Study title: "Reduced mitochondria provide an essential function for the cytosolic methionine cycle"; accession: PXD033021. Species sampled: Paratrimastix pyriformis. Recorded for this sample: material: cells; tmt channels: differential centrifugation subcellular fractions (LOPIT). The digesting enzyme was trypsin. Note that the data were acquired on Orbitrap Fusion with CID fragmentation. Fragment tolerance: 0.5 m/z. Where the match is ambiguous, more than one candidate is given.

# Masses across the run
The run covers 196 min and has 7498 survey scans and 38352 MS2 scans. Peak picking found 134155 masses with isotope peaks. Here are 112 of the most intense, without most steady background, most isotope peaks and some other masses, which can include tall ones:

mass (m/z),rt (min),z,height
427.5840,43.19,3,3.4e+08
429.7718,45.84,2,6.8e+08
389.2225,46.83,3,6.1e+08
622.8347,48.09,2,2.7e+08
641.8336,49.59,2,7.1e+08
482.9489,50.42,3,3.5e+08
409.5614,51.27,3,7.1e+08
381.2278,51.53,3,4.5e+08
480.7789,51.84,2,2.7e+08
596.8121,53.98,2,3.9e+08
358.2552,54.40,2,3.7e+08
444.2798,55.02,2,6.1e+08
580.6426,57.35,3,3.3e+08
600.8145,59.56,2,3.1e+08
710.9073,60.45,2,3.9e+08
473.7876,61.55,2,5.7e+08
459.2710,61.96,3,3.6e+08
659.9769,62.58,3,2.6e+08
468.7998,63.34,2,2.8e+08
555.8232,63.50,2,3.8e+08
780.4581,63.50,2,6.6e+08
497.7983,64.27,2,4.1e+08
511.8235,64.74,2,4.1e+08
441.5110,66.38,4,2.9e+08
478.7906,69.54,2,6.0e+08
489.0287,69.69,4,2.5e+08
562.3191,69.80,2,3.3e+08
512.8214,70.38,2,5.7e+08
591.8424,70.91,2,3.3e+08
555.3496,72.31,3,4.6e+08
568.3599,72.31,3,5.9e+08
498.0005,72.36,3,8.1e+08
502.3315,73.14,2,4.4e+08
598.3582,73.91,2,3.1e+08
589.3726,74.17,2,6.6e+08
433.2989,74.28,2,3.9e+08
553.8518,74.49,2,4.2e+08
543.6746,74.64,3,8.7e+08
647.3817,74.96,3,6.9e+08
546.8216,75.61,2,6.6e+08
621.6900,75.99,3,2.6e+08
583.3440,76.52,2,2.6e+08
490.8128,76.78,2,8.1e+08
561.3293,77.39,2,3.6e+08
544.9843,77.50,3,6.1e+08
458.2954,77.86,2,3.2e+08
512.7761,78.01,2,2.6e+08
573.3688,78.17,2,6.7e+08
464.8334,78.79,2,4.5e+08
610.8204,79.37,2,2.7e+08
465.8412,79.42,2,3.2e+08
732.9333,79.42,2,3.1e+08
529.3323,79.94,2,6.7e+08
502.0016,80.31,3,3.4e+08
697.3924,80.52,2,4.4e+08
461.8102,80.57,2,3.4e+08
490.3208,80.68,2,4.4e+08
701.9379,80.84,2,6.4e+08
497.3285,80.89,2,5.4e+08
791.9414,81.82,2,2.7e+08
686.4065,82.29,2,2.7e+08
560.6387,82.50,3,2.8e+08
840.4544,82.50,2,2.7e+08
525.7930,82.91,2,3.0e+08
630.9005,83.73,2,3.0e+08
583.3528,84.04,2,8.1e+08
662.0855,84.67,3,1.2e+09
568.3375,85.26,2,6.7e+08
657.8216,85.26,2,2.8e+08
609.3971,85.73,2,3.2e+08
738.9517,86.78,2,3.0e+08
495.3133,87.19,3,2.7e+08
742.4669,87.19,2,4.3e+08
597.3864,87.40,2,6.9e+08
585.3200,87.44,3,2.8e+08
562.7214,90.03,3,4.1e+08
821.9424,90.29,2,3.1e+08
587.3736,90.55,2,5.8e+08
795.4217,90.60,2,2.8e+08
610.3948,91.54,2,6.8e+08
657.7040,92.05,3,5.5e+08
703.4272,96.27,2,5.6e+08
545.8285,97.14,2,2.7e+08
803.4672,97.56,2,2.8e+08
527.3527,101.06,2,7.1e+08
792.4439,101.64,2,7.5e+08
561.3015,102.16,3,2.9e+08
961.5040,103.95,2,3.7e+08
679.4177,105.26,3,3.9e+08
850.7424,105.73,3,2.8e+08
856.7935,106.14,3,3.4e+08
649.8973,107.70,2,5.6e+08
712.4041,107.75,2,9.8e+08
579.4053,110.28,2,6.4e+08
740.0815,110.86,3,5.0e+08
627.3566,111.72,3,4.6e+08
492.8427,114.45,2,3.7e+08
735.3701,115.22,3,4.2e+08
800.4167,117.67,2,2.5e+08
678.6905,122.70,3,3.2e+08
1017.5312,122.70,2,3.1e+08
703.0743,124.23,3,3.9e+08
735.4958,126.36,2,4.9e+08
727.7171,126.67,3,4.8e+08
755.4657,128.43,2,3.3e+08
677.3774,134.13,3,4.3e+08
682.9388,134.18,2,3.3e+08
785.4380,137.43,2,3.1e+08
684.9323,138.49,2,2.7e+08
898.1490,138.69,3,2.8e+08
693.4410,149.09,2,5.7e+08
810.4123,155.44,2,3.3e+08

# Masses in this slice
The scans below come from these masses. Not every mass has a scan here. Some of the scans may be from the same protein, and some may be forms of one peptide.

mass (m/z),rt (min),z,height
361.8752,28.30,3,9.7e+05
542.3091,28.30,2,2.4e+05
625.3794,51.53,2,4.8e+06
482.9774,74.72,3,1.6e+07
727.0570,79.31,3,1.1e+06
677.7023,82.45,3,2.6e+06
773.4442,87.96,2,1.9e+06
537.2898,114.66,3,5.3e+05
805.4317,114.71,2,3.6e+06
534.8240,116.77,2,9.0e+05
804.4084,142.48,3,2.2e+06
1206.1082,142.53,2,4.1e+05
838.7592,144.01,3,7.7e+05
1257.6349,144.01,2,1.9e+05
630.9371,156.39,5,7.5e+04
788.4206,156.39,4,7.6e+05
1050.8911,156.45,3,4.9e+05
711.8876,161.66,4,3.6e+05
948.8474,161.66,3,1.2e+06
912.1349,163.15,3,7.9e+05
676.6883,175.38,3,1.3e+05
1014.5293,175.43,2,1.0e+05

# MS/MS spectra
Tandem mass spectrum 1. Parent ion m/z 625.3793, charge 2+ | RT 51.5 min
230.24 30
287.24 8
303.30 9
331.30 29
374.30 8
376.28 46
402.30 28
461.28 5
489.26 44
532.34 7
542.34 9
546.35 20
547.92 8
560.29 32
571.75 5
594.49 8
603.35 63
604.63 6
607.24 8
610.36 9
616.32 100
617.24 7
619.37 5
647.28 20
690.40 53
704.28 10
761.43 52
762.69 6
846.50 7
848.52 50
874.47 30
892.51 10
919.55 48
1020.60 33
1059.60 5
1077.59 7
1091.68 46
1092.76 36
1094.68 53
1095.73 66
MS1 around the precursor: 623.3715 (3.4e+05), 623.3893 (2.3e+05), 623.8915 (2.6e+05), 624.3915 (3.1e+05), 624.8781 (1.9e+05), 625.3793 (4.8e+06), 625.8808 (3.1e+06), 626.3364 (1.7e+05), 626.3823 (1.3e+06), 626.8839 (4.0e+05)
Peak assignments: 616.32 = prec-H2O 2+, 603.35 = y4, 690.40 = y5, 761.43 = y6, 848.52 = y7, 919.55 = y8, 376.28 = y1, 489.26 = b3 or y2, 560.29 = b4, 874.47 = b8, 331.30 = b1, 402.30 = b2, 647.28 = b5, 546.35 = y3, 704.28 = b6, 542.34 = b4-H2O, 303.30 = a1, 374.30 = a2, 846.50 = a8, 532.34 = a4, 619.37 = a5, 461.28 = a3
Suggested sequence: [TMT6plex]-TASASGGIK[TMT6plex]
Confidence: 99%
From: Histone H3 (PAPYR_2629, A0ABQ8URU0)

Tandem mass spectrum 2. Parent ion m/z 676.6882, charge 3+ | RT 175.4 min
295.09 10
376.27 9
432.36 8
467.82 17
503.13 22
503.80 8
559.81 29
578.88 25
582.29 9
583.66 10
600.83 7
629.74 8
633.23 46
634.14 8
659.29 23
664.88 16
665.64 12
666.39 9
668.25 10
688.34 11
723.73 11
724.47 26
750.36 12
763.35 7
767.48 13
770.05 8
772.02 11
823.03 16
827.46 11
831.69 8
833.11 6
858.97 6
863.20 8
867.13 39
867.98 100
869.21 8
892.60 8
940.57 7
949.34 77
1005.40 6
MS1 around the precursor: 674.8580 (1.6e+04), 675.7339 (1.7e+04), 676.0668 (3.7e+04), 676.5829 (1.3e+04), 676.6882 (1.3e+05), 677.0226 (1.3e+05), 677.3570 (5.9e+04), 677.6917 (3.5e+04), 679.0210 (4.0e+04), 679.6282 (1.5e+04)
Peak assignments: 949.34 = b16 2+, 867.13 = b15 2+, 559.81 = b9 2+, 823.03 = b14-H2O 2+, 767.48 = b13 2+, 750.36 = b5, 688.34 = b11 2+, 723.73 = b12 2+, 295.09 = y2, 582.29 = y5, 432.36 = b6 2+
Suggested sequence: [TMT6plex]-FQSSAIAALQEASEAYL
Confidence: 90%
From: Histone H3 (PAPYR_2629, A0ABQ8URU0)

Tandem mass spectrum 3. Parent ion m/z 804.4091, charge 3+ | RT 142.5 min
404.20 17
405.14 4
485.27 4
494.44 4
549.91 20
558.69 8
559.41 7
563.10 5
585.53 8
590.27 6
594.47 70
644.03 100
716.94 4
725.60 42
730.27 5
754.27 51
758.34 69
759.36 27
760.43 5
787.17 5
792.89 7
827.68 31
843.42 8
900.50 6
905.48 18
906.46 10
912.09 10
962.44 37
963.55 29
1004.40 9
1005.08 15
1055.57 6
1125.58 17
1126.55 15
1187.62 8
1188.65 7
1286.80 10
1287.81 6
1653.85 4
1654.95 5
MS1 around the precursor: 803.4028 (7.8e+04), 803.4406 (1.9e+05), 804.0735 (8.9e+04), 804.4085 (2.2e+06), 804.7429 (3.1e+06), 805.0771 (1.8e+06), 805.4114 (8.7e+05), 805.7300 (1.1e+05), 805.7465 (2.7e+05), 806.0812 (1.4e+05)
Peak assignments: 644.03 = b10 2+, 594.47 = b9 2+, 758.34 = y6, 754.27 = b12 2+, 725.60 = b11 2+, 962.44 = y8, 827.68 = b13 2+, 759.36 = y6 M+1, 905.48 = y7, 404.20 = y3, 1125.58 = y9, 1126.55 = y9 M+1, 906.46 = y7 M+1, 1286.80 = b10, 1004.40 = b16 2+, 585.53 = b9-H2O 2+, 1187.62 = b9, 843.42 = b5, 1188.65 = b9 M+1, 590.27 = y4, 900.50 = b6, 1287.81 = b10 M+1, 730.27 = b4, 563.10 = y9 2+, 405.14 = y3 M+1, 1653.85 = b13, 494.44 = b7 2+
Suggested sequence: [TMT6plex]-IEEELGSEAVYGFPAWTQR
Confidence: 99%
From: phosphopyruvate hydratase (PAPYR_1396, A0SNX4)

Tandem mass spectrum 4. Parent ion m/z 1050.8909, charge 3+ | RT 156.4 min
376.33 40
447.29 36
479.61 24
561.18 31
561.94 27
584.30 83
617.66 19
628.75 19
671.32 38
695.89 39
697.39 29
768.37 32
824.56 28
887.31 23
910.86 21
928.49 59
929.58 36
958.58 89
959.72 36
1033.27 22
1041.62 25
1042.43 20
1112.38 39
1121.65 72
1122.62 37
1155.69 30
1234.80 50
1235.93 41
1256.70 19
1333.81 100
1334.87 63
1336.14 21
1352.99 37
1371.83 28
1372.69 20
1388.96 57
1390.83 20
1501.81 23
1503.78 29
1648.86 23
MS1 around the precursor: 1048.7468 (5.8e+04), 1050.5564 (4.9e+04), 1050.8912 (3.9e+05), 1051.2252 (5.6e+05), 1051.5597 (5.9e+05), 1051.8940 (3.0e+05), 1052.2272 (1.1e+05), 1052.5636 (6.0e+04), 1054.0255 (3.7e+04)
Peak assignments: 1333.81 = b10, 958.58 = b7, 584.30 = y3, 1121.65 = b8, 1334.87 = b10 M+1, 928.49 = y6, 1234.80 = b9, 1235.93 = b9 M+1, 376.33 = y1, 1112.38 = b18 2+, 671.32 = b4, 1352.99 = b22 2+, 1122.62 = b8 M+1, 929.58 = y6 M+1, 447.29 = y2, 959.72 = b7 M+1, 768.37 = y5, 1155.69 = y8, 697.39 = y4, 1503.78 = b12, 824.56 = y12 2+, 1371.83 = y10, 1041.62 = y7, 887.31 = b6, 1042.43 = y7 M+1, 1372.69 = y10 M+1, 1390.83 = b11, 1256.70 = y9, 628.75 = y9 2+
Suggested sequence: [TMT6plex]-LQEASEAYLVGLFEDTNLC[Carbamidomethyl]AIHAK[TMT6plex]
Confidence: 99%
From: Histone H3 (PAPYR_2629, A0ABQ8URU0)

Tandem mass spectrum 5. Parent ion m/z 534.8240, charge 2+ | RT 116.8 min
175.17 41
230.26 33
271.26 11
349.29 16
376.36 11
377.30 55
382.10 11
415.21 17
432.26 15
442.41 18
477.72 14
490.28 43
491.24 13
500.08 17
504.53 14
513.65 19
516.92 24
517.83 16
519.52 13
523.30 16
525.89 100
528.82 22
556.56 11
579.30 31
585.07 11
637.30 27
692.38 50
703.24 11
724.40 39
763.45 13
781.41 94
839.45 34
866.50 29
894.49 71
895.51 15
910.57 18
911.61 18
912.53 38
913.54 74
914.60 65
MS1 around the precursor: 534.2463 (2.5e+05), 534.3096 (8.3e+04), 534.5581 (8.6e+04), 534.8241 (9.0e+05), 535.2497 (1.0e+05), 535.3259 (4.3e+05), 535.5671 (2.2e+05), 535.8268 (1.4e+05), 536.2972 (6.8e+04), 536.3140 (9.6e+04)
Peak assignments: 525.89 = prec-H2O 2+, 781.41 = b5, 894.49 = b6, 377.30 = b1, 692.38 = y6, 490.28 = b2, 175.17 = y1, 724.40 = b4, 579.30 = y5, 866.50 = a6, 637.30 = b3, 415.21 = y4-NH3, 349.29 = a1, 432.26 = y4, 895.51 = b6 M+1, 763.45 = b5-H2O, 491.24 = b2 M+1
Suggested sequence: [TMT6plex]-FLFSGLR
Confidence: 99%
From: Exosome complex component RRP41 (PAPYR_5408, A0ABQ8UI16)

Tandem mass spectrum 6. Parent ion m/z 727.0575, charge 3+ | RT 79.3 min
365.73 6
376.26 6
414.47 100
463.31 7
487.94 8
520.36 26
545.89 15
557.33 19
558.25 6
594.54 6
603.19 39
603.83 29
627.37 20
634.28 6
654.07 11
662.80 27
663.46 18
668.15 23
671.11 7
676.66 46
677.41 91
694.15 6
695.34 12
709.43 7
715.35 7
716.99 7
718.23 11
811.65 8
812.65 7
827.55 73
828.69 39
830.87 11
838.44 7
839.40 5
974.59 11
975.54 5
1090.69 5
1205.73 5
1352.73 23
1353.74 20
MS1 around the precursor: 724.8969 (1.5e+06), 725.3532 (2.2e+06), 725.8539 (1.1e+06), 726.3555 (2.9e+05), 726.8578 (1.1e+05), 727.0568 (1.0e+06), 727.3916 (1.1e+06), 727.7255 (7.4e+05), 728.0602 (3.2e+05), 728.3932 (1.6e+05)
Peak assignments: 414.47 = y6 2+, 827.55 = y6, 676.66 = b10 2+, 828.69 = y6 M+1, 603.19 = y9 2+ or b9 2+, 662.80 = y10-NH3 2+ or y10-H2O 2+, 520.36 = y3, 1352.73 = b10, 668.15 = b10-H2O 2+ or b10-NH3 2+, 1353.74 = b10 M+1, 557.33 = b3, 830.87 = b13 2+, 974.59 = y7, 487.94 = y7 2+, 715.35 = y11 2+, 838.44 = b6, 463.31 = y2, 558.25 = b3 M+1, 365.73 = y5 2+, 376.26 = y1, 975.54 = b7, 1205.73 = b9, 1090.69 = b8
Suggested sequence: [TMT6plex]-QQAPPSHDDFPPLGSK[TMT6plex]
Confidence: 99%
From: RRM domain-containing protein (PAPYR_2033, A0ABQ8UUN9)

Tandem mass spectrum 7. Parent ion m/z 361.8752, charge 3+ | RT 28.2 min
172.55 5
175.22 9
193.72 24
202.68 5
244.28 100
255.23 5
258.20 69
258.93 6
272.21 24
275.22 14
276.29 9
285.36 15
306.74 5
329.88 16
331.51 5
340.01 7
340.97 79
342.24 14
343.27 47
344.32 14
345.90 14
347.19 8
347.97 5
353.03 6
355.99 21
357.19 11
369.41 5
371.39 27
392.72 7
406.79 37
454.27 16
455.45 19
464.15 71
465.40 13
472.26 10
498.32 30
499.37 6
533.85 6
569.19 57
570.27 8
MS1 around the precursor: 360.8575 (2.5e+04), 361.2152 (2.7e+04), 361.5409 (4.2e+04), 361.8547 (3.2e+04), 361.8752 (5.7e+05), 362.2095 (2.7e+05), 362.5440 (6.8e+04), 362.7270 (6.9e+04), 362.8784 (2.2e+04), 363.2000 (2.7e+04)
Peak assignments: 258.20 = b2 2+, 569.19 = y5, 343.27 = y3, 406.79 = b5 2+, 498.32 = b2-NH3, 371.39 = b4 2+, 272.21 = y2, 193.72 = b1 2+, 355.99 = prec-H2O 3+, 455.45 = b6 2+, 454.27 = y4-H2O, 285.36 = y5 2+, 472.26 = y4, 175.22 = y1, 570.27 = y5 M+1, 499.37 = b2-NH3 M+1, 255.23 = y2-NH3, 306.74 = b3 2+
Suggested sequence: [TMT6plex]-REPEAPR
Confidence: 99%
From: RRM domain-containing protein (PAPYR_2033, A0ABQ8UUN9)

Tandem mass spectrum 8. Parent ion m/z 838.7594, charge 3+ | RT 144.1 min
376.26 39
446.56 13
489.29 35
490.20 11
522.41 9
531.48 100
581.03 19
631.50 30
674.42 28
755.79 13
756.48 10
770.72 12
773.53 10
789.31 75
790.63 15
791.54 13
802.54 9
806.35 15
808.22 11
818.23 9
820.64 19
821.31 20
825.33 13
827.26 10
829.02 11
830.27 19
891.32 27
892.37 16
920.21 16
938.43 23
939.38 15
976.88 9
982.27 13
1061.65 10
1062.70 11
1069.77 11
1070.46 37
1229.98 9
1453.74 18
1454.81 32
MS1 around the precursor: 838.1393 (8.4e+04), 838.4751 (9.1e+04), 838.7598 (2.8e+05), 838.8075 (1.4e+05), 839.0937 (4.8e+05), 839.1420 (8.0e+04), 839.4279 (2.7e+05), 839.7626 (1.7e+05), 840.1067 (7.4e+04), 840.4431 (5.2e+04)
Peak assignments: 531.48 = y8 2+, 789.31 = y13 2+, 376.26 = y1, 1070.46 = y18 2+ or b21 2+, 489.29 = y2, 631.50 = y10 2+, 674.42 = y4, 938.43 = b9, 581.03 = y9 2+, 1453.74 = b14, 939.38 = b9 M+1, 825.33 = b8, 755.79 = b15 2+, 490.20 = y2 M+1, 1061.65 = y8
Suggested sequence: SGETSDTFISDLTVGLGC[Carbamidomethyl]GQLK[TMT6plex]
Confidence: 90%
From: phosphopyruvate hydratase (PAPYR_1396, A0SNX4)

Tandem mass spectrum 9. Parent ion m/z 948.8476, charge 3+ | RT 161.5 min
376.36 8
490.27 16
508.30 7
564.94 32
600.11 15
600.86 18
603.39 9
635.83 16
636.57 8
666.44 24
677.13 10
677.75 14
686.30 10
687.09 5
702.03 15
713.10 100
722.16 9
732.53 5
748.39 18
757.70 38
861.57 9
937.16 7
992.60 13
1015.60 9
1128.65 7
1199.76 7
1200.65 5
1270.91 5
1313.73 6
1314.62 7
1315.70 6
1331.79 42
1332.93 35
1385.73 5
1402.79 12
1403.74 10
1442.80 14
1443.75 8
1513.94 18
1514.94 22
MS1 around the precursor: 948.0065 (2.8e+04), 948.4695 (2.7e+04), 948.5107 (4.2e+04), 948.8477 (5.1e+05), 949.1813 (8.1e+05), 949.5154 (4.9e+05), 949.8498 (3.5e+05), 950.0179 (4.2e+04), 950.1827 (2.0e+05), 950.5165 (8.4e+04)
Peak assignments: 713.10 = b13-H2O 2+, 1331.79 = y9, 757.70 = b14 2+, 1332.93 = y9 M+1, 564.94 = b9 2+, 666.44 = y9 2+, 1513.94 = b14, 748.39 = b5, 635.83 = b11 2+, 490.27 = y2, 702.03 = y10 2+, 1442.80 = b13, 992.60 = y6, 1402.79 = y10, 686.30 = b12 2+, 1403.74 = y10 M+1, 603.39 = y3, 1015.60 = b8, 722.16 = b13 2+, 861.57 = y5, 376.36 = y1, 1443.75 = b13 M+1, 508.30 = b8 2+, 1314.62 = y9-NH3, 1128.65 = b9, 1199.76 = b10, 1313.73 = y9-H2O, 1315.70 = y9-NH3 M+1, 1200.65 = b10 M+1, 732.53 = y4, 1385.73 = y10-NH3
Suggested sequence: [TMT6plex]-GLSTC[Carbamidomethyl]PIGLAATAAPEIMEELNK[TMT6plex]
Confidence: 99%
From: Nitroreductase family (PAPYR_3425, A0ABQ8URP8)

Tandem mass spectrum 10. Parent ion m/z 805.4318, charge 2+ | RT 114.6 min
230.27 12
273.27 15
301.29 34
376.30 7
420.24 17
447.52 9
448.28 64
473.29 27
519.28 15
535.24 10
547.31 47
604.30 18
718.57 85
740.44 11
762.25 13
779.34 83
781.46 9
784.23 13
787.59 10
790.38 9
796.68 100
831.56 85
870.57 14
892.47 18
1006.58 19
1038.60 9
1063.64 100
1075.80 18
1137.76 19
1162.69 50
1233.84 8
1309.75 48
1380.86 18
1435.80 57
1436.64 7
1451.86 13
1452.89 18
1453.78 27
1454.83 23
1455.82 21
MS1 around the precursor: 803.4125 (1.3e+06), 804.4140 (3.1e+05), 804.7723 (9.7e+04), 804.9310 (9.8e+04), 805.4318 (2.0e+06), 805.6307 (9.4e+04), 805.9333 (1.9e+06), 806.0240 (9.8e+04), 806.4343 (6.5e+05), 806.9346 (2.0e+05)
Peak assignments: 796.68 = prec-H2O 2+, 1063.64 = y10, 718.57 = b5, 831.56 = b6, 779.34 = y7, 448.28 = y4, 1435.80 = b12, 1162.69 = y11, 1309.75 = y12, 547.31 = b3, 301.29 = b1, 1006.58 = y9, 604.30 = b4, 1075.80 = b8, 892.47 = y8, 420.24 = a2, 519.28 = a3, 273.27 = a1, 535.24 = y5, 1233.84 = b10, 1436.64 = b12 M+1
Suggested sequence: [TMT6plex]-AFVGNLPFSASDR
Confidence: 99%
From: RRM domain-containing protein (PAPYR_2033, A0ABQ8UUN9)

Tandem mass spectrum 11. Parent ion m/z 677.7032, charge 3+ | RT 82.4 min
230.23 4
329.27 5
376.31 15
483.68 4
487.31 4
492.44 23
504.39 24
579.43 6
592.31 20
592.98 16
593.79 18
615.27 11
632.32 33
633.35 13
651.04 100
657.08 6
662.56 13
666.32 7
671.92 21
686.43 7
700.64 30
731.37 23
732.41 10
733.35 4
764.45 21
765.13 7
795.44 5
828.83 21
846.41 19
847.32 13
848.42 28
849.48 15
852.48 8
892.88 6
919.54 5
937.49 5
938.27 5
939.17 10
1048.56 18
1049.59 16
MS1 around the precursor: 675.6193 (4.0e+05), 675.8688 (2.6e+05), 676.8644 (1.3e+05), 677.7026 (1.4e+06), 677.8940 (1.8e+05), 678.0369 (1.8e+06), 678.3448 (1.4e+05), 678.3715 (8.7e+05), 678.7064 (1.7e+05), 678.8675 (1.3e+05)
Peak assignments: 651.04 = b10 2+, 632.32 = y3, 700.64 = b11 2+, 848.42 = b6, 504.39 = y2, 492.44 = y6 2+, 731.37 = y4, 671.92 = prec-H2O 3+, 828.83 = b13 2+, 764.45 = b12 2+, 592.31 = y8 2+, 846.41 = y5, 1048.56 = b8, 593.79 = b9 2+, 376.31 = y1, 849.48 = b6 M+1, 662.56 = b4, 633.35 = y3 M+1, 847.32 = y5 M+1, 615.27 = y3-NH3, 732.41 = y4 M+1, 329.27 = b1, 795.44 = y12 2+, 919.54 = b7, 487.31 = y2-NH3
Suggested sequence: [TMT6plex]-VLGYADAEHDVQQK[TMT6plex]
Confidence: 99%
From: Nitroreductase family (PAPYR_3425, A0ABQ8URP8)

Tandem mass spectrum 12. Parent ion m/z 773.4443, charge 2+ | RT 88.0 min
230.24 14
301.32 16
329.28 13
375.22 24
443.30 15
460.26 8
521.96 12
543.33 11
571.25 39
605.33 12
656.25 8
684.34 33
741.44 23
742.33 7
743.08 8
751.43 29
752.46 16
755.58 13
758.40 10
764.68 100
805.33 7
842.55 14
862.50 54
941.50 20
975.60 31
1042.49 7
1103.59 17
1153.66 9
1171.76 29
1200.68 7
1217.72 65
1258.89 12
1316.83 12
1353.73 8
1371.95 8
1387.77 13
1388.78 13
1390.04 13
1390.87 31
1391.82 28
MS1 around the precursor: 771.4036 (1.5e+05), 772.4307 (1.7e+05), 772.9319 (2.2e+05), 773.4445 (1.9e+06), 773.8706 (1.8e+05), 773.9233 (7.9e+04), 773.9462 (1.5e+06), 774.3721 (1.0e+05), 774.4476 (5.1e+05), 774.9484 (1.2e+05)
Peak assignments: 764.68 = prec-H2O 2+, 1217.72 = y11, 862.50 = y8, 571.25 = b3, 684.34 = b4, 975.60 = y9, 1171.76 = b9, 375.22 = y3, 741.44 = b5, 941.50 = b7, 1103.59 = y10, 301.32 = a1, 443.30 = b2, 842.55 = b6, 329.28 = b1, 605.33 = y5, 543.33 = a3, 1153.66 = b9-H2O, 1371.95 = b11, 1353.73 = b11-H2O, 742.33 = b5 M+1, 805.33 = y7, 1200.68 = y11-NH3, 1042.49 = b8
Suggested sequence: [TMT6plex]-VNQIGTVTESIR
Confidence: 99%
From: phosphopyruvate hydratase (PAPYR_1396, A0SNX4)

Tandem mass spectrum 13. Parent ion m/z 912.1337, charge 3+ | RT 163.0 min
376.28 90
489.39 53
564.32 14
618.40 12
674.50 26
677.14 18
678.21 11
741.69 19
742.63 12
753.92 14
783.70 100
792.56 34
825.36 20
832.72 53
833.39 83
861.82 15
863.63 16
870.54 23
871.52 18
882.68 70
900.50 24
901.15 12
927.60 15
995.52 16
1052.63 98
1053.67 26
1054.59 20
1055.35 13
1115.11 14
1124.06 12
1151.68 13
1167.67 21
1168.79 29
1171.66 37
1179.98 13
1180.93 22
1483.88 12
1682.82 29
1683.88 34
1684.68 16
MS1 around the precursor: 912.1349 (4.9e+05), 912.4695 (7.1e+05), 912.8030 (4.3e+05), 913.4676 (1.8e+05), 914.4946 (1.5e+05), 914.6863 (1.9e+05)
Compared with scan 8, the neutral mass is about 220.12 Da heavier. Shared peaks include that scan's y1, y2 and y4.
Peak assignments: 1052.63 = y8, 376.28 = y1, 882.68 = y6, 489.39 = y2, 1683.88 = b14 M+1, 792.56 = b13 2+, 1682.82 = b14, 674.50 = y4, 1053.67 = y8 M+1, 870.54 = b15 2+, 1180.93 = y20 2+, 1167.67 = b9, 825.36 = y5, 995.52 = y7, 1179.98 = b21 2+, 1151.68 = y9
Suggested sequence: [TMT6plex]-SGETSDTFISDLTVGLGC[Trioxidation]GQLK[TMT6plex]
Confidence: 90%
From: phosphopyruvate hydratase (PAPYR_1396, A0SNX4)

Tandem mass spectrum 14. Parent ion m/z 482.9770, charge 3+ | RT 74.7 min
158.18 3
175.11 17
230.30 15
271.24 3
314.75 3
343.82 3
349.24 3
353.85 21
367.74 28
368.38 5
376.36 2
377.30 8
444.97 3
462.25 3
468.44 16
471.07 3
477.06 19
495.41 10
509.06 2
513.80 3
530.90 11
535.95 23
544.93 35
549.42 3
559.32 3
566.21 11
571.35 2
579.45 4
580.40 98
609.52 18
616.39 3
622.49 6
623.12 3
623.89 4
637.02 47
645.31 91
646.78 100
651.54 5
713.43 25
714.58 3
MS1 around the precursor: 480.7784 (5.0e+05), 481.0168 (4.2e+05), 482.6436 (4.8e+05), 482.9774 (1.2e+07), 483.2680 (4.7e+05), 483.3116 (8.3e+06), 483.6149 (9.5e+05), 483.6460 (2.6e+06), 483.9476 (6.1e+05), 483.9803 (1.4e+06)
Peak assignments: 580.40 = b7 2+, 637.02 = b8 2+, 544.93 = b6 2+, 367.74 = b2 2+, 713.43 = y7, 535.95 = y8 2+ or b6-H2O 2+, 477.06 = prec-H2O 3+, 175.11 = y1, 495.41 = b5 2+, 377.30 = b1, 714.58 = y7 M+1, 349.24 = a1, 559.32 = y5, 616.39 = y6, 444.97 = b4 2+, 158.18 = y1-NH3
Suggested sequence: [TMT6plex]-FK[TMT6plex]PGTVALR
Confidence: 99%
From: Histone H3 (PAPYR_2629, A0ABQ8URU0)

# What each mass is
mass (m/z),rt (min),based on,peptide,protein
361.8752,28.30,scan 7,[TMT6plex]-REPEAPR,RRM domain-containing protein (A0ABQ8UUN9)
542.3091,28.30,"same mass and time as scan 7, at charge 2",[TMT6plex]-REPEAPR,RRM domain-containing protein (A0ABQ8UUN9)
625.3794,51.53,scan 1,[TMT6plex]-TASASGGIK[TMT6plex],Histone H3 (A0ABQ8URU0)
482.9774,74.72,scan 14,[TMT6plex]-FK[TMT6plex]PGTVALR,Histone H3 (A0ABQ8URU0)
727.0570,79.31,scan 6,[TMT6plex]-QQAPPSHDDFPPLGSK[TMT6plex],RRM domain-containing protein (A0ABQ8UUN9)
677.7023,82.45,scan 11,[TMT6plex]-VLGYADAEHDVQQK[TMT6plex],Nitroreductase family (A0ABQ8URP8)
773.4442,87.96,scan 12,[TMT6plex]-VNQIGTVTESIR,phosphopyruvate hydratase (A0SNX4)
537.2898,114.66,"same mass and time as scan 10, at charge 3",[TMT6plex]-AFVGNLPFSASDR,RRM domain-containing protein (A0ABQ8UUN9)
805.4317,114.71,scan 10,[TMT6plex]-AFVGNLPFSASDR,RRM domain-containing protein (A0ABQ8UUN9)
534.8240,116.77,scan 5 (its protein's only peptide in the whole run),[TMT6plex]-FLFSGLR,Exosome complex component RRP41 (A0ABQ8UI16) (rests on one peptide)
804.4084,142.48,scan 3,[TMT6plex]-IEEELGSEAVYGFPAWTQR,phosphopyruvate hydratase (A0SNX4)
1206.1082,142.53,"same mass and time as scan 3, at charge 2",[TMT6plex]-IEEELGSEAVYGFPAWTQR,phosphopyruvate hydratase (A0SNX4)
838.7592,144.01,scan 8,SGETSDTFISDLTVGLGC[Carbamidomethyl]GQLK[TMT6plex],phosphopyruvate hydratase (A0SNX4)
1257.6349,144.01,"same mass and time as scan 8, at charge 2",SGETSDTFISDLTVGLGC[Carbamidomethyl]GQLK[TMT6plex],phosphopyruvate hydratase (A0SNX4)
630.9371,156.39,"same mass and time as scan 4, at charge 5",[TMT6plex]-LQEASEAYLVGLFEDTNLC[Carbamidomethyl]AIHAK[TMT6plex],Histone H3 (A0ABQ8URU0)
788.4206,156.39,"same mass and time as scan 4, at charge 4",[TMT6plex]-LQEASEAYLVGLFEDTNLC[Carbamidomethyl]AIHAK[TMT6plex],Histone H3 (A0ABQ8URU0)
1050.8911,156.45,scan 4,[TMT6plex]-LQEASEAYLVGLFEDTNLC[Carbamidomethyl]AIHAK[TMT6plex],Histone H3 (A0ABQ8URU0)
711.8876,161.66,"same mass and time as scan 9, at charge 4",[TMT6plex]-GLSTC[Carbamidomethyl]PIGLAATAAPEIMEELNK[TMT6plex],Nitroreductase family (A0ABQ8URP8)
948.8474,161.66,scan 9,[TMT6plex]-GLSTC[Carbamidomethyl]PIGLAATAAPEIMEELNK[TMT6plex],Nitroreductase family (A0ABQ8URP8)
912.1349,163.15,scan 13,[TMT6plex]-SGETSDTFISDLTVGLGC[Trioxidation]GQLK[TMT6plex],phosphopyruvate hydratase (A0SNX4)
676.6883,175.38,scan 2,[TMT6plex]-FQSSAIAALQEASEAYL,Histone H3 (A0ABQ8URU0)
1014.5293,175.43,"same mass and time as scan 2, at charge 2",[TMT6plex]-FQSSAIAALQEASEAYL,Histone H3 (A0ABQ8URU0)

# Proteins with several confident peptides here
- Scans 1, 2, 4 and 14: 4 peptides of Histone H3 (PAPYR_2629, A0ABQ8URU0). These scans cover residues 60-68, 73-81 and 116-147 of its 167 residues.
- Scans 3, 8, 12 and 13: 3 peptides of phosphopyruvate hydratase (PAPYR_1396, A0SNX4). These scans cover residues 348-359, 377-398 and 417-435 of its 440 residues.
- Scans 6, 7 and 10: 3 peptides of RRM domain-containing protein (PAPYR_2033, A0ABQ8UUN9). These scans cover residues 29-44, 168-180 and 255-261 of its 281 residues.
- Scans 9 and 11: 2 peptides of Nitroreductase family (PAPYR_3425, A0ABQ8URP8). These scans cover residues 148-170 and 197-210 of its 225 residues.